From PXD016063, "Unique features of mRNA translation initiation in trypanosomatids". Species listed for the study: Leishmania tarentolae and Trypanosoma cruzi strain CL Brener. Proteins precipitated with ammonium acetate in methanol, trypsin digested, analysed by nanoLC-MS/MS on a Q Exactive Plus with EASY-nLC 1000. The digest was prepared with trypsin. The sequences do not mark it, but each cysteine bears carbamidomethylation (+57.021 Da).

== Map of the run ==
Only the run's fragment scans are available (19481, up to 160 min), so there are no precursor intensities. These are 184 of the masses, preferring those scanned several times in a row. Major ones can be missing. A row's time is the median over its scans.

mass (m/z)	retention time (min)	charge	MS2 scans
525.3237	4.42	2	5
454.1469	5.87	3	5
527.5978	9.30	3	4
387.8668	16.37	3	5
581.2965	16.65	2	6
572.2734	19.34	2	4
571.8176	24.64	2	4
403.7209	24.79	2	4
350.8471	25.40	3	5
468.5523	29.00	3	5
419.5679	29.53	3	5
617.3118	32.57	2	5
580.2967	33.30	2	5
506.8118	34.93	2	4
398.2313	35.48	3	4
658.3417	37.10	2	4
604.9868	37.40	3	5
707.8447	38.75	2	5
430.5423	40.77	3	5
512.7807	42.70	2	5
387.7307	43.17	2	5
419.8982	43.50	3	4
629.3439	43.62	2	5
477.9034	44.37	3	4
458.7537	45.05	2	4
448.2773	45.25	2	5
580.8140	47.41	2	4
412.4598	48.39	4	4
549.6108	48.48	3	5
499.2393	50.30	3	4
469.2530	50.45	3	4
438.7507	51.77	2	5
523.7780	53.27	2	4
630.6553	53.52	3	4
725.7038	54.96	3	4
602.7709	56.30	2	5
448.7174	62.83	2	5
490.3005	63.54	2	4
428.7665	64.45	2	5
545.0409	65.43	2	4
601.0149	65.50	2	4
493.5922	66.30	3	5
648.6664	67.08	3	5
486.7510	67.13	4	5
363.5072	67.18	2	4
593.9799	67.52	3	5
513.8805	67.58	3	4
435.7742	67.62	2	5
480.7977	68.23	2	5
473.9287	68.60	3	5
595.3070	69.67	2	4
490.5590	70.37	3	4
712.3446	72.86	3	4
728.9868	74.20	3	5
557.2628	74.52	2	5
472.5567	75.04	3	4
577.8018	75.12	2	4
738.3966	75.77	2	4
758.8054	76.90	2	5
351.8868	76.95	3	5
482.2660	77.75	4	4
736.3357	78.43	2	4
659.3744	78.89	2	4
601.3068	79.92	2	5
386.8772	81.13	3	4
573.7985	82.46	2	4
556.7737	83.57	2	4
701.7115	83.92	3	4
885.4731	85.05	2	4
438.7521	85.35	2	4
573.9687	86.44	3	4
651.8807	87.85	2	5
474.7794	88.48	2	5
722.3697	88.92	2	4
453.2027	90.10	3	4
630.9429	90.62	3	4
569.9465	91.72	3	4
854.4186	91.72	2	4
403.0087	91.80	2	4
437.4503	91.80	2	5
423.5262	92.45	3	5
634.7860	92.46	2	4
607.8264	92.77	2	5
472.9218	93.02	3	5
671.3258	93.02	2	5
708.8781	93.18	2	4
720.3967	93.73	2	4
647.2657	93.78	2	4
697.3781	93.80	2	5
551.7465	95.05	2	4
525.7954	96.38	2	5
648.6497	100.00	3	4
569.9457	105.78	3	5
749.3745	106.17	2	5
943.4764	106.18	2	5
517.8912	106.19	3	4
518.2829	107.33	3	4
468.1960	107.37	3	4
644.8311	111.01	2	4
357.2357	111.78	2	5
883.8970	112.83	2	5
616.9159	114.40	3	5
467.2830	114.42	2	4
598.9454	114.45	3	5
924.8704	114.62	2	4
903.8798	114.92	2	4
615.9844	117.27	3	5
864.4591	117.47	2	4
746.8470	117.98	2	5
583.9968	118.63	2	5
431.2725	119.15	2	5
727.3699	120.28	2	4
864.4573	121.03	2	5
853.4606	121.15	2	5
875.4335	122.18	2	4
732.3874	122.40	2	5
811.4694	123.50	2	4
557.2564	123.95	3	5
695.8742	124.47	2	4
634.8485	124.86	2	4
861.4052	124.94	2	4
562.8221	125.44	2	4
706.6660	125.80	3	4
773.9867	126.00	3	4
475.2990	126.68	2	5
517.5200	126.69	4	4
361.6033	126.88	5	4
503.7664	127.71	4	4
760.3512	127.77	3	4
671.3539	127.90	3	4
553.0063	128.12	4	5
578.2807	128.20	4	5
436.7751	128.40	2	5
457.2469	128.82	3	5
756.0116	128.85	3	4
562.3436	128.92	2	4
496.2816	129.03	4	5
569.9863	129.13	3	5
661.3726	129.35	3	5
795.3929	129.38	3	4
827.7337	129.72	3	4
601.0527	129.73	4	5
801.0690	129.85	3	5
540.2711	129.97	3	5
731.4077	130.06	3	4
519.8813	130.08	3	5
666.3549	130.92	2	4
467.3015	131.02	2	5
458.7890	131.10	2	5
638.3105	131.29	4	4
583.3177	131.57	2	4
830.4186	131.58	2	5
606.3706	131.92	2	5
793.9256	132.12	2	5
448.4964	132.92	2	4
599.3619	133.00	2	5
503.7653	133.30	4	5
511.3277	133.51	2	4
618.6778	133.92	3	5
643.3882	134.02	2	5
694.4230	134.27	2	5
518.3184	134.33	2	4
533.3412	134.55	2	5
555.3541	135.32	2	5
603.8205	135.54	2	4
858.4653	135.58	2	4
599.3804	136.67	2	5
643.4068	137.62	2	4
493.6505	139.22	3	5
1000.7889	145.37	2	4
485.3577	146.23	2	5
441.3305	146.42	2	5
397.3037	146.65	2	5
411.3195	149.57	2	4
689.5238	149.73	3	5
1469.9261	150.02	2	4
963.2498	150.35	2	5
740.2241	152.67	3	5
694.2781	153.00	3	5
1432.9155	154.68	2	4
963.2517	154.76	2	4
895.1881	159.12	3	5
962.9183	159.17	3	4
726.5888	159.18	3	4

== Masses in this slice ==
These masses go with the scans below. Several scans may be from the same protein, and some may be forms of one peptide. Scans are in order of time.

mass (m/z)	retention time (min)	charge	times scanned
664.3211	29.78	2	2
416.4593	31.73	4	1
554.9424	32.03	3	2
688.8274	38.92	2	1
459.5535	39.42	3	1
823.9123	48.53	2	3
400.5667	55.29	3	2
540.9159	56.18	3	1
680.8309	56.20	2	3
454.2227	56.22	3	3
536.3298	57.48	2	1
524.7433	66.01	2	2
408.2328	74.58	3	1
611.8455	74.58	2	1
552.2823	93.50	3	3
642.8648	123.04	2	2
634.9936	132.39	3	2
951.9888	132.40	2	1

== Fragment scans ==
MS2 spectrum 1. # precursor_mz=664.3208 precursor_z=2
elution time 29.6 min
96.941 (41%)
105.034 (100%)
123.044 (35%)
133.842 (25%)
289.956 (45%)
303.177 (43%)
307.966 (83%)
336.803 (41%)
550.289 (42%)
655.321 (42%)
Possible sequences: {"[Acetyl]-ADAQRAPSGEQR": "90%"}
Peaks accounted for:
303.177	y2 +QR
550.289	y10++
655.321	b6

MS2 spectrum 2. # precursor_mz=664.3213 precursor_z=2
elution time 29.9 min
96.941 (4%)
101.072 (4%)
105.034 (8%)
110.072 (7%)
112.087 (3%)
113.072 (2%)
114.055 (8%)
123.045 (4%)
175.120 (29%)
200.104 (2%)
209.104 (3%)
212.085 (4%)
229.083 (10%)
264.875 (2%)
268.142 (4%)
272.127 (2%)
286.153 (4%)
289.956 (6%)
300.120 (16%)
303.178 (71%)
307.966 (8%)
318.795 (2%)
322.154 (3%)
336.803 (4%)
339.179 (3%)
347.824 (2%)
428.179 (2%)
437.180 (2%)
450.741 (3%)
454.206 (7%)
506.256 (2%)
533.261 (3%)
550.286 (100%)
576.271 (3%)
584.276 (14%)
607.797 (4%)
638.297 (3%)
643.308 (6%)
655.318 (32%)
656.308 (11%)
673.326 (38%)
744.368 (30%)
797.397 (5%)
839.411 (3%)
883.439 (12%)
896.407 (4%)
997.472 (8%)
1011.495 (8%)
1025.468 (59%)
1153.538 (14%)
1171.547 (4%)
The same precursor as scan 1 and at about the same time. Shared peaks include that scan's b6, y2 and y10++.
Possible sequences: {"[Acetyl]-ADAQRAPSGEQR": "99%"}
Peaks accounted for:
175.120	y1 +R
303.178	y2 +Q
576.271	y5 +SGE
673.326	y6 +P
744.368	y7 +A
450.741	y8++ +R
550.286	y10++ +AQ
607.797	y11++ +D
114.055	b1 +[Acetyl]-A
229.083	b2 +D
300.120	b3 +A
428.179	b4 +Q
584.276	b5 +R
655.318	b6 +A
839.411	b8 +PS
1025.468	b10 +GE
1153.538	b11 +Q
286.153	y2-NH3
656.308	y6-NH3
883.439	y8-NH3
1011.495	y9-NH3
506.256	y9-NH3++
638.297	b6-NH3
272.127	a3
997.472	a10
200.104	int(AQ)
101.072	imm Q
112.087	imm R-NH3

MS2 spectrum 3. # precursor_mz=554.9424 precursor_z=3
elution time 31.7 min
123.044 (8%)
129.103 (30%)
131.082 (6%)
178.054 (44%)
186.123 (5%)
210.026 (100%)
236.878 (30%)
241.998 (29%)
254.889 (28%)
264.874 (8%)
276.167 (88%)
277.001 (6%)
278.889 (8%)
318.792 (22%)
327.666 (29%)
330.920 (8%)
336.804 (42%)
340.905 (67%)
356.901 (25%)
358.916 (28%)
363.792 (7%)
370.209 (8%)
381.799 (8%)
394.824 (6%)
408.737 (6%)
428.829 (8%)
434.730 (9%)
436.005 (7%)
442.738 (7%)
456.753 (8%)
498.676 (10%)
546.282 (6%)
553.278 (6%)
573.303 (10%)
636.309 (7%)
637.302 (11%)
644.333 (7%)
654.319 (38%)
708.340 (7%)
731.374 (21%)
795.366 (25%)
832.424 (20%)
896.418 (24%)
Possible sequences: {"TGKTEHLTSAM[Oxidation]VDTR": "90%"}
Peaks accounted for:
276.167	y2 +TR
637.302	y5 +M[Oxidation]VD
708.340	y6 +A
795.366	y7 +S
896.418	y8 +T
654.319	b6
327.666	b6++
434.730	b8++ +LT
573.303	y5-CH4SO
731.374	y7-CH4SO
832.424	y8-CH4SO
370.209	b4-H2O
636.309	b6-H2O
131.082	a2

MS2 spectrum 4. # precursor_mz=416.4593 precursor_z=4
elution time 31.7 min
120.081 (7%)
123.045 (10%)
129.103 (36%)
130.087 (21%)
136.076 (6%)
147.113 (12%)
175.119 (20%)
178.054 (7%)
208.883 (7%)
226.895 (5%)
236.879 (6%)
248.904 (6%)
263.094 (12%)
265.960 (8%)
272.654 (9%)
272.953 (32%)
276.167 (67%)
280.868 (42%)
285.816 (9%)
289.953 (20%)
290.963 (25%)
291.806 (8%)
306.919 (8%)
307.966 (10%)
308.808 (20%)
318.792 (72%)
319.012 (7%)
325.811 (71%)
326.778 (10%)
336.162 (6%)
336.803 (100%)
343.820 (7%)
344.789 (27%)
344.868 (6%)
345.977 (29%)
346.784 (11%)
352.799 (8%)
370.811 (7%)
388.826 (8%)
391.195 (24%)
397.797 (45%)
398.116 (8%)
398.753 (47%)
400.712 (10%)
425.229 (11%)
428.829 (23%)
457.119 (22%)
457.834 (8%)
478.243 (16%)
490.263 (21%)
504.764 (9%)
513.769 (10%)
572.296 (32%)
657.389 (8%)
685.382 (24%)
Possible sequences: {"TGKTEHLTSAM[Oxidation]VDTR": "90%"}
Peaks accounted for:
175.119	y1 +R
276.167	y2 +T
391.195	y3 +D
490.263	y4 +V
478.243	b9++
513.769	b10++ +A
504.764	b10-H2O++

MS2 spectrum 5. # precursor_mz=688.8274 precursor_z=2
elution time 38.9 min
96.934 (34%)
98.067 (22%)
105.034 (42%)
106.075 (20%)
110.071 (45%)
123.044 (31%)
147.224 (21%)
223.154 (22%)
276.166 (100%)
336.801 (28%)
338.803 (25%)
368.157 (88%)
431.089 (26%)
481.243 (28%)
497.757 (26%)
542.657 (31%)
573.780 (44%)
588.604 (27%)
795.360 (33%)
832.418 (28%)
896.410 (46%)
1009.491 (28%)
Against scan 3, the neutral mass is about 286.17 Da lighter. The peaks in common include scan 3's y2, y7 and y8. Moved by the same mass: scan 3's b6 to 368.157 (b3 here).
Possible sequences: {"TEHLTSAM[Oxidation]VDTR": "90%"}
Peaks accounted for:
276.166	y2 +TR
795.360	y7
896.410	y8 +T
1009.491	y9 +L
573.780	y10++ +H
368.157	b3 +TEH
481.243	b4 +L
832.418	y8-CH4SO
110.071	imm H

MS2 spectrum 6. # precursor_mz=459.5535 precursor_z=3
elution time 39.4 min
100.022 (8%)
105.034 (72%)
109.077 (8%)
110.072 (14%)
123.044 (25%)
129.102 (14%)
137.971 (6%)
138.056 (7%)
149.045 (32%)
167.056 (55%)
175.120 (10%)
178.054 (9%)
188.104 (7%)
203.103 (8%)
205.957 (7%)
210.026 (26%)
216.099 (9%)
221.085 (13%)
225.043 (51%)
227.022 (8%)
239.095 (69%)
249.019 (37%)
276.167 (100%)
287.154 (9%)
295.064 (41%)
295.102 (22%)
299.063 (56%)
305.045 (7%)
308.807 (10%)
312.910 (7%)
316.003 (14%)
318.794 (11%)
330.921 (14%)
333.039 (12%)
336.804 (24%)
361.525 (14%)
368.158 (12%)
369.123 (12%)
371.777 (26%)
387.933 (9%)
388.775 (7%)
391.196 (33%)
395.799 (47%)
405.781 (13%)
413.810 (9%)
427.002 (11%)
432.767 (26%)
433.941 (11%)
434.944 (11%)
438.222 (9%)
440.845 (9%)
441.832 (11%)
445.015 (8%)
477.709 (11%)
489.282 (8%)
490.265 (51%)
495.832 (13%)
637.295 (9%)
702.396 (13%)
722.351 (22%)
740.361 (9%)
Compared with scan 3, this peptide measures about 286.17 Da lighter. Recurring here: scan 3's y2 and y5. Shifted by that mass: scan 3's b6 to 368.158 (b3 here).
Possible sequences: {"TEHLTSAM[Oxidation]VDTR": "99%"}
Peaks accounted for:
175.120	y1 +R
276.167	y2 +T
391.196	y3 +D
490.265	y4 +V
637.295	y5 +M[Oxidation]
368.158	b3 +TEH
740.361	b7
722.351	b7-H2O
203.103	a2
438.222	precursor-CH4SO+++
110.072	imm H

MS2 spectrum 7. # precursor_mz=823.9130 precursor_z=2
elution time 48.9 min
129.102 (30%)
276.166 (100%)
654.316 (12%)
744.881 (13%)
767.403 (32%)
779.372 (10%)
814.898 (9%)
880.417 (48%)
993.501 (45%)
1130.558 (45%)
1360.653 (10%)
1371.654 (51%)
Relative to scan 3, the neutral mass is about 15.99 Da lighter. Shared peaks include scan 3's b6 and y2. Moved by the same mass: that scan's y7 to 779.372, y8 to 880.417.
Possible sequences: {"TGKTEHLTSAMVDTR": "99%"}
Peaks accounted for:
276.166	y2 +TR
779.372	y7
880.417	y8 +T
993.501	y9 +L
1130.558	y10 +H
1360.653	y12 +TE
744.881	y13++ +K
654.316	b6
767.403	b7 +L
1371.654	b13
814.898	precursor-H2O++

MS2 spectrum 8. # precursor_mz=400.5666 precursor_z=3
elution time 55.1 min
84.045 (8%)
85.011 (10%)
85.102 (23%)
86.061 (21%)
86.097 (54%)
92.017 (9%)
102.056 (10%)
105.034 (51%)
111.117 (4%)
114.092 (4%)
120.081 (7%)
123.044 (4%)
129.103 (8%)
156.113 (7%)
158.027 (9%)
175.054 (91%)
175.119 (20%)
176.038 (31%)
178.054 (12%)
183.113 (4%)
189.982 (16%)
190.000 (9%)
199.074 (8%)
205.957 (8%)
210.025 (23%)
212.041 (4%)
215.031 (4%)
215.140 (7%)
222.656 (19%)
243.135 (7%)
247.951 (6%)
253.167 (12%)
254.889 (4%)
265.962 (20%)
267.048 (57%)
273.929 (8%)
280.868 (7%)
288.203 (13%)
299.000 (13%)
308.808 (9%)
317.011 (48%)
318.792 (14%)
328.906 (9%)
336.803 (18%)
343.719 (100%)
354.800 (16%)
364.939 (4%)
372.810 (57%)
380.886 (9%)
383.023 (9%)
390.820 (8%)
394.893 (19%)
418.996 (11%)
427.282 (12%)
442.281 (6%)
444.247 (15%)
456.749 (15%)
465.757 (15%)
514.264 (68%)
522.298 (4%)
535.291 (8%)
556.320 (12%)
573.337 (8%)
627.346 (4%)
Possible sequences: {"LREDLERLR": "99%"}
Peaks accounted for:
175.119	y1 +R
288.203	y2 +L
222.656	y3++ +R
343.719	y5++ +LE
465.757	y7++ +ED
514.264	b4
627.346	b5 +L
456.749	b7++ +ER
427.282	y3-NH3
556.320	y4-NH3
535.291	y8-NH3++
253.167	b2-NH3
394.893	precursor-NH3+++
84.045	imm E-H2O
86.097	imm L/I
102.056	imm E

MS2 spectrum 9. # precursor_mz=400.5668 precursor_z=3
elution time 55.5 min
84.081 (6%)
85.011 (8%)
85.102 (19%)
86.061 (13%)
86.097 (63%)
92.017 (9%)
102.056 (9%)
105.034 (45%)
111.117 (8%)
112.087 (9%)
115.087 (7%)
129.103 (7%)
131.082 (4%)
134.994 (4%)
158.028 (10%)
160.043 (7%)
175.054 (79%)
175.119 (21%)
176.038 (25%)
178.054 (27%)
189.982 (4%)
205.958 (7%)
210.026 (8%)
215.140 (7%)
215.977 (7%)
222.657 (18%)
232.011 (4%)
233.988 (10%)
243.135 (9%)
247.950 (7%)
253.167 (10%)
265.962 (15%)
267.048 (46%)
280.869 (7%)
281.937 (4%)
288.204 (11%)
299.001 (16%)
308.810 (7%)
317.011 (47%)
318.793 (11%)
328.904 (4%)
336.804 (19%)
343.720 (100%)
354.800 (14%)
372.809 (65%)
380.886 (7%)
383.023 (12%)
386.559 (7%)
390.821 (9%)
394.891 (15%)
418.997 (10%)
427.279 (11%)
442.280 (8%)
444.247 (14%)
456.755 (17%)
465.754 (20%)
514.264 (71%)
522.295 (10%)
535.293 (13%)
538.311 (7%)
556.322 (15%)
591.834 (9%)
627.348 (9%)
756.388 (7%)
The same precursor as scan 8 and at about the same time. The peaks in common include that scan's b4, b5, y1, y2, y3++, y5++ and y7++.
Possible sequences: {"LREDLERLR": "99%"}
Peaks accounted for:
175.119	y1 +R
288.204	y2 +L
222.657	y3++ +R
343.720	y5++ +LE
465.754	y7++ +ED
514.264	b4
627.348	b5 +L
756.388	b6 +E
427.279	y3-NH3
556.322	y4-NH3
535.293	y8-NH3++
253.167	b2-NH3
394.891	precursor-NH3+++
86.097	imm L/I
102.056	imm E
112.087	imm R-NH3

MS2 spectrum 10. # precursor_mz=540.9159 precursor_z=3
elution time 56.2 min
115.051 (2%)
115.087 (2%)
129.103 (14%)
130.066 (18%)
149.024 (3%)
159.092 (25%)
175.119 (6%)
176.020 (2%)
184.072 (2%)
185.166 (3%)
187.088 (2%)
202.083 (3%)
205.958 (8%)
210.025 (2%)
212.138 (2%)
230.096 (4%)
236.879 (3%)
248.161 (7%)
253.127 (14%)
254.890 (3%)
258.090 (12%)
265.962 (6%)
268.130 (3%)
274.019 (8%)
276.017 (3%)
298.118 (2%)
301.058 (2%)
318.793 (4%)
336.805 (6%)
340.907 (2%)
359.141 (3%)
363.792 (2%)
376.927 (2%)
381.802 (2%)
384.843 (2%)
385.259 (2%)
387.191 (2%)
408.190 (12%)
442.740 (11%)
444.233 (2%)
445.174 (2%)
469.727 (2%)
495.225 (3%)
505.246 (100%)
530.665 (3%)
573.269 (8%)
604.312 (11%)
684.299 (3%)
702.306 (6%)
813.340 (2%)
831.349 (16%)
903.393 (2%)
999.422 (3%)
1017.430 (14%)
Possible sequences: {"GGSNEKEEWVPCTK": "99%"}
Peaks accounted for:
248.161	y2 +TK
408.190	y3 +C
505.246	y4 +P
253.127	y4++
604.312	y5 +V
115.051	b2 +GG
202.083	b3 +S
445.174	b5 +NE
573.269	b6 +K
702.306	b7 +E
831.349	b8 +E
1017.430	b9 +W
129.103	y1-H2O
387.191	y6-NH3++
184.072	b3-H2O
298.118	b4-H2O
684.299	b7-H2O
813.340	b8-H2O
999.422	b9-H2O
230.096	int(PC-CO)
258.090	int(PC)
359.141	int(PCT)
159.092	imm W

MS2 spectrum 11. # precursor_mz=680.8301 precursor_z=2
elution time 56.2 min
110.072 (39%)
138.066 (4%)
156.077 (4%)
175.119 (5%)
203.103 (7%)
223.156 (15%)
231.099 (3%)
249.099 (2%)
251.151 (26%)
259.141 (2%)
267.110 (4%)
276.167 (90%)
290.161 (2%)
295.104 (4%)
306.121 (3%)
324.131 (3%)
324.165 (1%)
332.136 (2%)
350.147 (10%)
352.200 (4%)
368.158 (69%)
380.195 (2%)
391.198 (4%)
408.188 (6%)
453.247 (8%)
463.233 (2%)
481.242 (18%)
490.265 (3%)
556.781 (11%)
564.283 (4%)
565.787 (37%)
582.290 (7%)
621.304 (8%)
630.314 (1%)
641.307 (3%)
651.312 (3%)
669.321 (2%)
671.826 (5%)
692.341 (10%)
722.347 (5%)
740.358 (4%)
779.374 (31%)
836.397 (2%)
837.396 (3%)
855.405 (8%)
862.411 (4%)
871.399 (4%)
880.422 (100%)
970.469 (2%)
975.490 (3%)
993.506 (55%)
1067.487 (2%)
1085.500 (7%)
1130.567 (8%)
Compared with scan 6, the neutral mass is about 15.99 Da lighter. Shared peaks include scan 6's b3, b7, y1, y2, y3 and y4. Shifted by that mass: that scan's y5 to 621.304.
Possible sequences: {"TEHLTSAMVDTR": "99%"}
Peaks accounted for:
175.119	y1 +R
276.167	y2 +T
391.198	y3 +D
490.265	y4 +V
621.304	y5 +M
692.341	y6 +A
779.374	y7 +S
880.422	y8 +T
993.506	y9 +L
1130.567	y10 +H
565.787	y10++
630.314	y11++ +E
231.099	b2 +TE
368.158	b3 +H
481.242	b4 +L
582.290	b5 +T
669.321	b6 +S
740.358	b7 +A
871.399	b8 +M
970.469	b9 +V
1085.500	b10 +D
259.141	y2-NH3
862.411	y8-H2O
975.490	y9-H2O
556.781	y10-H2O++
350.147	b3-H2O
463.233	b4-H2O
564.283	b5-H2O
651.312	b6-H2O
722.347	b7-H2O
1067.487	b10-H2O
203.103	a2
453.247	a4
671.826	precursor-H2O++
223.156	int(HL-CO)
249.099	int(EH-H2O)
251.151	int(HL)
267.110	int(EH)
352.200	int(HLT)
380.195	int(EHL)
110.072	imm H

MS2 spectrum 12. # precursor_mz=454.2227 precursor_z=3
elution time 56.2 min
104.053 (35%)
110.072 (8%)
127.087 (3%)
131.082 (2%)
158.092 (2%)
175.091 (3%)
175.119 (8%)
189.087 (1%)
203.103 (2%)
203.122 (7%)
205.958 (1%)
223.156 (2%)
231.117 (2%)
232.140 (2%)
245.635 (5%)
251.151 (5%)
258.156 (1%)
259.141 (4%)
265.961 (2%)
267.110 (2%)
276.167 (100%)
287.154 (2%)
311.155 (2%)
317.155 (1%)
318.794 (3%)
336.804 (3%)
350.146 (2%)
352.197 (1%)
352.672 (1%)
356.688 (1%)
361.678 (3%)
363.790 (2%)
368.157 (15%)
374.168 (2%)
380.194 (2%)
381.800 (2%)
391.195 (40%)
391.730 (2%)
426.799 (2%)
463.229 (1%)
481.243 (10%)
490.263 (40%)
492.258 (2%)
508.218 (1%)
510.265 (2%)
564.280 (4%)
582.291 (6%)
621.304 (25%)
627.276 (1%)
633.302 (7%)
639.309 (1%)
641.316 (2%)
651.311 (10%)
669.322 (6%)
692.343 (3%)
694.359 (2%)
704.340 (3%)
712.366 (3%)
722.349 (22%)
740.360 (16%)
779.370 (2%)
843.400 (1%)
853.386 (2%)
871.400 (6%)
The same neutral mass as scan 11, at another charge and at about the same time. The peaks in common include that scan's b8, y1, y2, y3, y4, y5, y6 and y7.
Possible sequences: {"TEHLTSAMVDTR": "99%"}
Peaks accounted for:
175.119	y1 +R
276.167	y2 +T
391.195	y3 +D
490.263	y4 +V
245.635	y4++
621.304	y5 +M
311.155	y5++
692.343	y6 +A
779.370	y7 +S
368.157	b3 +TEH
481.243	b4 +L
582.291	b5 +T
669.322	b6 +S
740.360	b7 +A
871.400	b8 +M
158.092	y1-NH3
258.156	y2-H2O
259.141	y2-NH3
374.168	y3-NH3
350.146	b3-H2O
463.229	b4-H2O
564.280	b5-H2O
651.311	b6-H2O
722.349	b7-H2O
361.678	b7-H2O++
853.386	b8-H2O
203.103	a2
712.366	a7
843.400	a8
189.087	int(TS)
203.122	int(MV-CO)
223.156	int(HL-CO)
231.117	int(MV)
251.151	int(HL)
267.110	int(EH)
352.197	int(HLT)
380.194	int(EHL)
104.053	imm M
110.072	imm H

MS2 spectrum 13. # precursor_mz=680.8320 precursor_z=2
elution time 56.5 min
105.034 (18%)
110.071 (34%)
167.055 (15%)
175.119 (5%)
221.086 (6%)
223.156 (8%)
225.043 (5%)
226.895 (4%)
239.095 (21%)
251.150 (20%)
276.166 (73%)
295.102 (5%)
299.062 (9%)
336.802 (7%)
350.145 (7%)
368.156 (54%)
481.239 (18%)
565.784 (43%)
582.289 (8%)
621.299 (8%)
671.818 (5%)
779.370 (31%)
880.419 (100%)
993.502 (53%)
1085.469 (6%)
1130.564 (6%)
Same neutral mass as scan 12, at another charge and at about the same time. Shared peaks include that scan's b3, b4, b5, y1, y2, y5 and y7.
Possible sequences: {"TEHLTSAMVDTR": "99%"}
Peaks accounted for:
175.119	y1 +R
276.166	y2 +T
621.299	y5 +MVD
779.370	y7 +SA
880.419	y8 +T
993.502	y9 +L
1130.564	y10 +H
565.784	y10++
368.156	b3 +TEH
481.239	b4 +L
582.289	b5 +T
350.145	b3-H2O
671.818	precursor-H2O++
223.156	int(HL-CO)
251.150	int(HL)
110.071	imm H

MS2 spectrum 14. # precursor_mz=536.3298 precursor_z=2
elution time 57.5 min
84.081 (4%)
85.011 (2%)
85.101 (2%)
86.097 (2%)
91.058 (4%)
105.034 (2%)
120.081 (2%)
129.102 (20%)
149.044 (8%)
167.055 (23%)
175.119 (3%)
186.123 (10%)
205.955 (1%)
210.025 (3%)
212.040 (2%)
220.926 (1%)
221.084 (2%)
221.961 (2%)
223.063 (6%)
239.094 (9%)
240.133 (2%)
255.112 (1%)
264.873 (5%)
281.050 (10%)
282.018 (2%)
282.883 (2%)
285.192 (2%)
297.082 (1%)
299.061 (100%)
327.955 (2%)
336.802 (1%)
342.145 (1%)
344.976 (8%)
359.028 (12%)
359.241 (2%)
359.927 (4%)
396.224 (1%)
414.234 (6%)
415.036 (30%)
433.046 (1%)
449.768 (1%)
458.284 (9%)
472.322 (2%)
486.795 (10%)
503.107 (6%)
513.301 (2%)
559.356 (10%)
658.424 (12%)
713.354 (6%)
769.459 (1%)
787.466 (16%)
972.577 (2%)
Possible sequences: {"VGKEVSLAIR": "99%"}
Peaks accounted for:
175.119	y1 +R
359.241	y3 +AI
472.322	y4 +L
559.356	y5 +S
658.424	y6 +V
787.466	y7 +E
458.284	y8++ +K
972.577	y9 +G
486.795	y9++
285.192	b3 +VGK
414.234	b4 +E
513.301	b5 +V
769.459	y7-H2O
449.768	y8-NH3++
396.224	b4-H2O
129.102	a2
84.081	imm K-NH3
86.097	imm L/I

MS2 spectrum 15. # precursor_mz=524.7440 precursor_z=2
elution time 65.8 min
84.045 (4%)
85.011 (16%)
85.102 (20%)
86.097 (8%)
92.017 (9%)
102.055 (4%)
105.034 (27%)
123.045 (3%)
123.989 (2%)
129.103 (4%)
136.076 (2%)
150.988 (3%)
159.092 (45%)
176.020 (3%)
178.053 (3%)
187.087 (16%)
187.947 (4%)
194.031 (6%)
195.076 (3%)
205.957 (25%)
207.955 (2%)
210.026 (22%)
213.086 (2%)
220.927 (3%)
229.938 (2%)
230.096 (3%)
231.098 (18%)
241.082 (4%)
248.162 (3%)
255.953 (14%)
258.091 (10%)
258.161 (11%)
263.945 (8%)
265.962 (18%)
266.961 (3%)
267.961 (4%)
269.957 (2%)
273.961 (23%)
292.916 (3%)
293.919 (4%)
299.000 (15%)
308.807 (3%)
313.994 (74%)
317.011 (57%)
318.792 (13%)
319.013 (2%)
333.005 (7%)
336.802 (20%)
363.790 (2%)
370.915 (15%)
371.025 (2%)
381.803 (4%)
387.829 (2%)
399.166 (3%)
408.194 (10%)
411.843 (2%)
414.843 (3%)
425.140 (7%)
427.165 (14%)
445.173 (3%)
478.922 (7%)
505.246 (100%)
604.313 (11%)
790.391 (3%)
Against scan 10, this peptide measures about 572.25 Da lighter. The peaks in common include that scan's y2, y3, y4 and y5. Shifted by that mass: that scan's b9 to 445.173 (b3 here).
Possible sequences: {"EEWVPCTK": "99%"}
Peaks accounted for:
248.162	y2 +TK
408.194	y3 +C
505.246	y4 +P
604.313	y5 +V
790.391	y6 +W
445.173	b3 +EEW
129.103	y1-H2O
241.082	b2-H2O
427.165	b3-H2O
102.055	a1
231.098	a2
84.045	imm E-H2O
159.092	imm W

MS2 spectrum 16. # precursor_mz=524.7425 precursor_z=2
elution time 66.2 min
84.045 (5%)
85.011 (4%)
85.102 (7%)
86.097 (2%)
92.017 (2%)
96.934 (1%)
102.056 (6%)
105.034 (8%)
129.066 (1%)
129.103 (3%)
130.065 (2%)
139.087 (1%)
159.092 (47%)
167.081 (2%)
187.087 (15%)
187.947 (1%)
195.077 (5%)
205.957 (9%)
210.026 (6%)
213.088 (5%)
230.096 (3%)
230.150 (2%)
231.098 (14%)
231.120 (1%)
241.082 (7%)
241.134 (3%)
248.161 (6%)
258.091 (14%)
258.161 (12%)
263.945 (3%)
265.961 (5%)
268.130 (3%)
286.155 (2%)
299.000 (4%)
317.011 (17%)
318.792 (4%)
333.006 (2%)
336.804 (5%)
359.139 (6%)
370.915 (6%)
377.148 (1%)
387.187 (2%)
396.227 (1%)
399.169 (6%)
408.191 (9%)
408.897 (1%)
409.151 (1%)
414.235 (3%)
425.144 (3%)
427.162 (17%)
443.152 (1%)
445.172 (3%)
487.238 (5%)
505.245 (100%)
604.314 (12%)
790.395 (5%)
Same precursor as scan 15 and at about the same time. Shared peaks include that scan's b3, y2, y3, y4, y5 and y6.
Possible sequences: {"EEWVPCTK": "99%"}
Peaks accounted for:
248.161	y2 +TK
408.191	y3 +C
505.245	y4 +P
604.314	y5 +V
790.395	y6 +W
445.172	b3 +EEW
129.103	y1-H2O
230.150	y2-H2O
487.238	y4-H2O
387.187	y6-NH3++
241.082	b2-H2O
427.162	b3-H2O
102.056	a1
231.098	a2
230.096	int(PC-CO)
258.091	int(PC)
258.161	int(WV-CO)
286.155	int(WV)
359.139	int(PCT)
84.045	imm E-H2O
159.092	imm W

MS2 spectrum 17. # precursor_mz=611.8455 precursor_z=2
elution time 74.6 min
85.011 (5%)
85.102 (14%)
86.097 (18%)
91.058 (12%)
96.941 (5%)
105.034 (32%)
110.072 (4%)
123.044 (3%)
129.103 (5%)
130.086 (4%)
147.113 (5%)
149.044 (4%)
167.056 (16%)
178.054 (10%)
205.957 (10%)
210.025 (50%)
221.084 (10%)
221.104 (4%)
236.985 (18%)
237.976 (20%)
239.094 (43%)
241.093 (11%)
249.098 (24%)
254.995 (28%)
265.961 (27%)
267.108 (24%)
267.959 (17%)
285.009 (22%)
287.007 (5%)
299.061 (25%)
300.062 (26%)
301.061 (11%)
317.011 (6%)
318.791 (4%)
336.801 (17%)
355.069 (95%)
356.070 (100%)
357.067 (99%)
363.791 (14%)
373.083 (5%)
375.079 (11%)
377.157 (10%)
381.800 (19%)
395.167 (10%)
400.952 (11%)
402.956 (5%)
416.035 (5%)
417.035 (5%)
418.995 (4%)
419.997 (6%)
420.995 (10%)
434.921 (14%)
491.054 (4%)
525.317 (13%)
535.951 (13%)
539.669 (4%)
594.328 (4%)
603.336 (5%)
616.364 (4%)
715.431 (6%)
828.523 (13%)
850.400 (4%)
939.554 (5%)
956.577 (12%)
Possible sequences: {"EHQIVDQLIK": "90%"}
Peaks accounted for:
147.113	y1 +K
616.364	y5
715.431	y6 +V
828.523	y7 +I
956.577	y8 +Q
267.108	b2 +EH
395.167	b3 +Q
850.400	b7
129.103	y1-H2O
130.086	y1-NH3
939.554	y8-NH3
249.098	b2-H2O
377.157	b3-H2O
603.336	precursor-NH3++
86.097	imm L/I
110.072	imm H

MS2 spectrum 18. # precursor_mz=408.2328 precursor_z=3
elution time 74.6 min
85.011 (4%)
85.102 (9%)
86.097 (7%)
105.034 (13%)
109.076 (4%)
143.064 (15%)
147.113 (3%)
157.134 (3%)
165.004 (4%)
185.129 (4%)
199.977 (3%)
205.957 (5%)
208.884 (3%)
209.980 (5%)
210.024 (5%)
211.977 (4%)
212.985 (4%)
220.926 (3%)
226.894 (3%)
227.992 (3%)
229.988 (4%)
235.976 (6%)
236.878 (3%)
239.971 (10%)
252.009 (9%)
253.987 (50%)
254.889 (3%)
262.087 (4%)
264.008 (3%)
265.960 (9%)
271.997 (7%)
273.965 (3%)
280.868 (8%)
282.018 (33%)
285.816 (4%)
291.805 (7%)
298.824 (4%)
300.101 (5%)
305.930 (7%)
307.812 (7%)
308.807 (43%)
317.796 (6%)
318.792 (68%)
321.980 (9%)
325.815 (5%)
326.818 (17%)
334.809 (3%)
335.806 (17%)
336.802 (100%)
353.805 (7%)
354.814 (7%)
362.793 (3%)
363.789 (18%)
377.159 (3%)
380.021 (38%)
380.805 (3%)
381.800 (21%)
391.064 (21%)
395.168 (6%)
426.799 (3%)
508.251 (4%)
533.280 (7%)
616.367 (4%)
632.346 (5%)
The same neutral mass as scan 17, in a different charge state and at about the same time. Shared peaks include scan 17's b3, y1 and y5.
Possible sequences: {"EHQIVDQLIK": "80%", "another sequence or form": "20%"}
Peaks accounted for:
147.113	y1 +K
616.367	y5
395.168	b3 +EHQ
508.251	b4 +I
377.159	b3-H2O
86.097	imm L/I

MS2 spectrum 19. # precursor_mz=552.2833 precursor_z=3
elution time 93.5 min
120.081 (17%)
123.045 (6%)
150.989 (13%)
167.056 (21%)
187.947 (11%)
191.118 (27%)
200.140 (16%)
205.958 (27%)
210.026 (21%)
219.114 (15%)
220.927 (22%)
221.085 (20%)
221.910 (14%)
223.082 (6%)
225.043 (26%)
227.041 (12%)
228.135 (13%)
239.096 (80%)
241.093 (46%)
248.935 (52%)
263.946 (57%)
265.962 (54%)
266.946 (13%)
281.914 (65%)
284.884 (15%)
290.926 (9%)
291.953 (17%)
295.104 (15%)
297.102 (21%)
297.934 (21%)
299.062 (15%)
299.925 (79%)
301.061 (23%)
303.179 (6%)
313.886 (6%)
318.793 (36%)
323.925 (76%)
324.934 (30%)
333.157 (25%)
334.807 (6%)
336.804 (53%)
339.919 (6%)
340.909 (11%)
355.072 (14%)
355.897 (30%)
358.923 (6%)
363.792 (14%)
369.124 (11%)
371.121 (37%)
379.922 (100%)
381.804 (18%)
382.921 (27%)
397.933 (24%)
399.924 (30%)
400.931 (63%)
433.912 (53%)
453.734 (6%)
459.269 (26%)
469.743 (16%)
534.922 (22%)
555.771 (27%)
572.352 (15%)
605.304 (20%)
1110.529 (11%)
Possible sequences: {"AFNIVGDGN[Deamidated]GHIGVGAR": "85%", "another sequence or form": "15%"}
Peaks accounted for:
303.179	y3 +GAR
459.269	y5 +GV
572.352	y6 +I
469.743	y10++
1110.529	y12 +GD
555.771	y12++
605.304	y13++ +V
219.114	b2 +AF
333.157	b3 +N
191.118	a2
120.081	imm F

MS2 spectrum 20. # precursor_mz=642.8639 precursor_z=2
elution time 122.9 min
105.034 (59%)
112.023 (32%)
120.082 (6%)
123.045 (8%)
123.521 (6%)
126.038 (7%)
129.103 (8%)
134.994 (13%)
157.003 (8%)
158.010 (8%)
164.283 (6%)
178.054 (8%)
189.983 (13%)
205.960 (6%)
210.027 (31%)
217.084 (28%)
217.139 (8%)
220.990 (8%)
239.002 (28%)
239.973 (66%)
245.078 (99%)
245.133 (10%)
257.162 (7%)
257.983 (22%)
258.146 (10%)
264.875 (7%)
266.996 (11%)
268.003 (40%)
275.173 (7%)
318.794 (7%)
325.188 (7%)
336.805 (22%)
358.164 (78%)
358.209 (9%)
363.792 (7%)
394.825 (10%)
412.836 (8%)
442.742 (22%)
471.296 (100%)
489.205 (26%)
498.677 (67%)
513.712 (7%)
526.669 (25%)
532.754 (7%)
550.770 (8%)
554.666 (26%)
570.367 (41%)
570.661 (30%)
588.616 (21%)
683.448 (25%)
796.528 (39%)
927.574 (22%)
Possible sequences: {"DELMLIVPVQK": "99%"}
Peaks accounted for:
275.173	y2 +QK
471.296	y4 +PV
570.367	y5 +V
683.448	y6 +I
796.528	y7 +L
927.574	y8 +M
245.078	b2 +DE
358.164	b3 +L
489.205	b4 +M
129.103	y1-H2O
257.162	y2-H2O
258.146	y2-NH3
217.084	a2
217.139	int(LM-CO)
245.133	int(LM)
325.188	int(PVQ)

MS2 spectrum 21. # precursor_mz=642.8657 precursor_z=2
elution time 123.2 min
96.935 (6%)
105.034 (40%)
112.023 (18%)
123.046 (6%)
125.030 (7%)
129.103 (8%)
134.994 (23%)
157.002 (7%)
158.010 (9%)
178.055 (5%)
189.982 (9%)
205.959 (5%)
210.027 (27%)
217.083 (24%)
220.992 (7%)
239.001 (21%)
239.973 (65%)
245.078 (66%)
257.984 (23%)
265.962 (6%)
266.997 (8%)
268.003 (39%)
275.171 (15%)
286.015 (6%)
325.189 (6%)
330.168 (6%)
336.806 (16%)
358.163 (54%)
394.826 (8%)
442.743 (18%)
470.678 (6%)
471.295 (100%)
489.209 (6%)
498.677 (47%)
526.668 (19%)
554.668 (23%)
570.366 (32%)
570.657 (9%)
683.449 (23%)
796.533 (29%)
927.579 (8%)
The same precursor as scan 20 and at about the same time. Recurring here: scan 20's b3, b4, y2, y4, y5, y6, y7 and y8.
Possible sequences: {"DELMLIVPVQK": "99%"}
Peaks accounted for:
275.171	y2 +QK
471.295	y4 +PV
570.366	y5 +V
683.449	y6 +I
796.533	y7 +L
927.579	y8 +M
245.078	b2 +DE
358.163	b3 +L
489.209	b4 +M
129.103	y1-H2O
217.083	a2
330.168	a3
325.189	int(PVQ)

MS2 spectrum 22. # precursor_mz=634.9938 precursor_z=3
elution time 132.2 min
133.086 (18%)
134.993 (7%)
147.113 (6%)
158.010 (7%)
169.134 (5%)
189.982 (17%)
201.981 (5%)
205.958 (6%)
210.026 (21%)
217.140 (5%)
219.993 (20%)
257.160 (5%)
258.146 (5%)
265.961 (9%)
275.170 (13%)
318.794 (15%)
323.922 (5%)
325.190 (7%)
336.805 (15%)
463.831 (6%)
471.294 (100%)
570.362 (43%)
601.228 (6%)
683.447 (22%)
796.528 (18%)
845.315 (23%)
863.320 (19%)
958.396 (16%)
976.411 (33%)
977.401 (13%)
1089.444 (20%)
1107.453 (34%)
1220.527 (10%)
Relative to scan 21, the neutral mass is about 618.24 Da heavier. Shared peaks include that scan's y2, y4, y5, y6 and y7. Moved by the same mass: scan 21's b2 to 863.320 (b7 here), b3 to 976.411 (b8 here), b4 to 1107.453 (b9 here).
Possible sequences: {"ESDMRDELMLIVPVQK": "99%"}
Peaks accounted for:
147.113	y1 +K
275.170	y2 +Q
471.294	y4 +PV
570.362	y5 +V
683.447	y6 +I
796.528	y7 +L
863.320	b7
976.411	b8 +L
1107.453	b9 +M
1220.527	b10 +L
257.160	y2-H2O
258.146	y2-NH3
845.315	b7-H2O
958.396	b8-H2O
1089.444	b9-H2O
325.190	int(PVQ)

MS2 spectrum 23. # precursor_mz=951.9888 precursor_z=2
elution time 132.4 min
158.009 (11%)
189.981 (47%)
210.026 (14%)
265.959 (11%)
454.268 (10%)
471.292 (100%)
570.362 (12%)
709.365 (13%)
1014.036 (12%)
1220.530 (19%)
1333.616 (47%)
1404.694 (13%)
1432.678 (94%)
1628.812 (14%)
Same neutral mass as scan 22, in a different charge state and at about the same time. Shared peaks include scan 22's b10, y4 and y5.
Possible sequences: {"ESDMRDELMLIVPVQK": "90%"}
Peaks accounted for:
471.292	y4
570.362	y5 +V
1220.530	b10
1333.616	b11 +I
1432.678	b12 +V
1628.812	b14 +PV
454.268	y4-NH3
1404.694	a12

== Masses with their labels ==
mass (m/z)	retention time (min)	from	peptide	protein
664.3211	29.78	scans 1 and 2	[Acetyl]-ADAQRAPSGEQR	Small ribosomal subunit protein uS5 (Q4DIZ9)
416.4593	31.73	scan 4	TGKTEHLTSAM[Oxidation]VDTR	40S ribosomal protein S18, putative (Q4E093)
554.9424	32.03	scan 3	TGKTEHLTSAM[Oxidation]VDTR	40S ribosomal protein S18, putative (Q4E093)
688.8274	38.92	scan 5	TEHLTSAM[Oxidation]VDTR	40S ribosomal protein S18, putative (Q4E093)
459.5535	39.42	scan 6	TEHLTSAM[Oxidation]VDTR	40S ribosomal protein S18, putative (Q4E093)
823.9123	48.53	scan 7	TGKTEHLTSAMVDTR	40S ribosomal protein S18, putative (Q4E093)
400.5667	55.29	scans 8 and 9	LREDLERLR	40S ribosomal protein S18, putative (Q4E093)
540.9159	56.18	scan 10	GGSNEKEEWVPCTK	Small ribosomal subunit protein uS5 (Q4DIZ9)
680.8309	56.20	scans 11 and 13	TEHLTSAMVDTR	40S ribosomal protein S18, putative (Q4E093)
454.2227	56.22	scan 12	TEHLTSAMVDTR	40S ribosomal protein S18, putative (Q4E093)
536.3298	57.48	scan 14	VGKEVSLAIR	Small ribosomal subunit protein uS5 (Q4DIZ9)
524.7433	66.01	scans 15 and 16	EEWVPCTK	Small ribosomal subunit protein uS5 (Q4DIZ9)
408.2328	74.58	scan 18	EHQIVDQLIK (uncertain)	Small ribosomal subunit protein uS5 (Q4DIZ9), if the peptide is right
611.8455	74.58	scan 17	EHQIVDQLIK	Small ribosomal subunit protein uS5 (Q4DIZ9)
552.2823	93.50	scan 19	AFNIVGDGN[Deamidated]GHIGVGAR	Small ribosomal subunit protein uS5 (Q4DIZ9)
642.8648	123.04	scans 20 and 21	DELMLIVPVQK	Small ribosomal subunit protein uS5 (Q4DIZ9)
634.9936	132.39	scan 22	ESDMRDELMLIVPVQK	Small ribosomal subunit protein uS5 (Q4DIZ9)
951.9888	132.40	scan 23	ESDMRDELMLIVPVQK	Small ribosomal subunit protein uS5 (Q4DIZ9)

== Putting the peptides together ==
- Scans 1, 2, 10, 14, 15, 16, 17, 19, 20, 21, 22 and 23: 8 peptides of Small ribosomal subunit protein uS5 (Tc00.1047053503833.40, Q4DIZ9, Trypanosoma cruzi). These scans cover residues 2-13, 32-45, 70-95 and 107-133 of its 263 residues. Scan 18 may belong here too.
- Scans 3, 4, 5, 6, 7, 8, 9, 11, 12 and 13: 3 peptides of 40S ribosomal protein S18, putative (Tc00.1047053506679.100, Q4E093, Trypanosoma cruzi). These scans cover residues 93-116 of its 153 residues.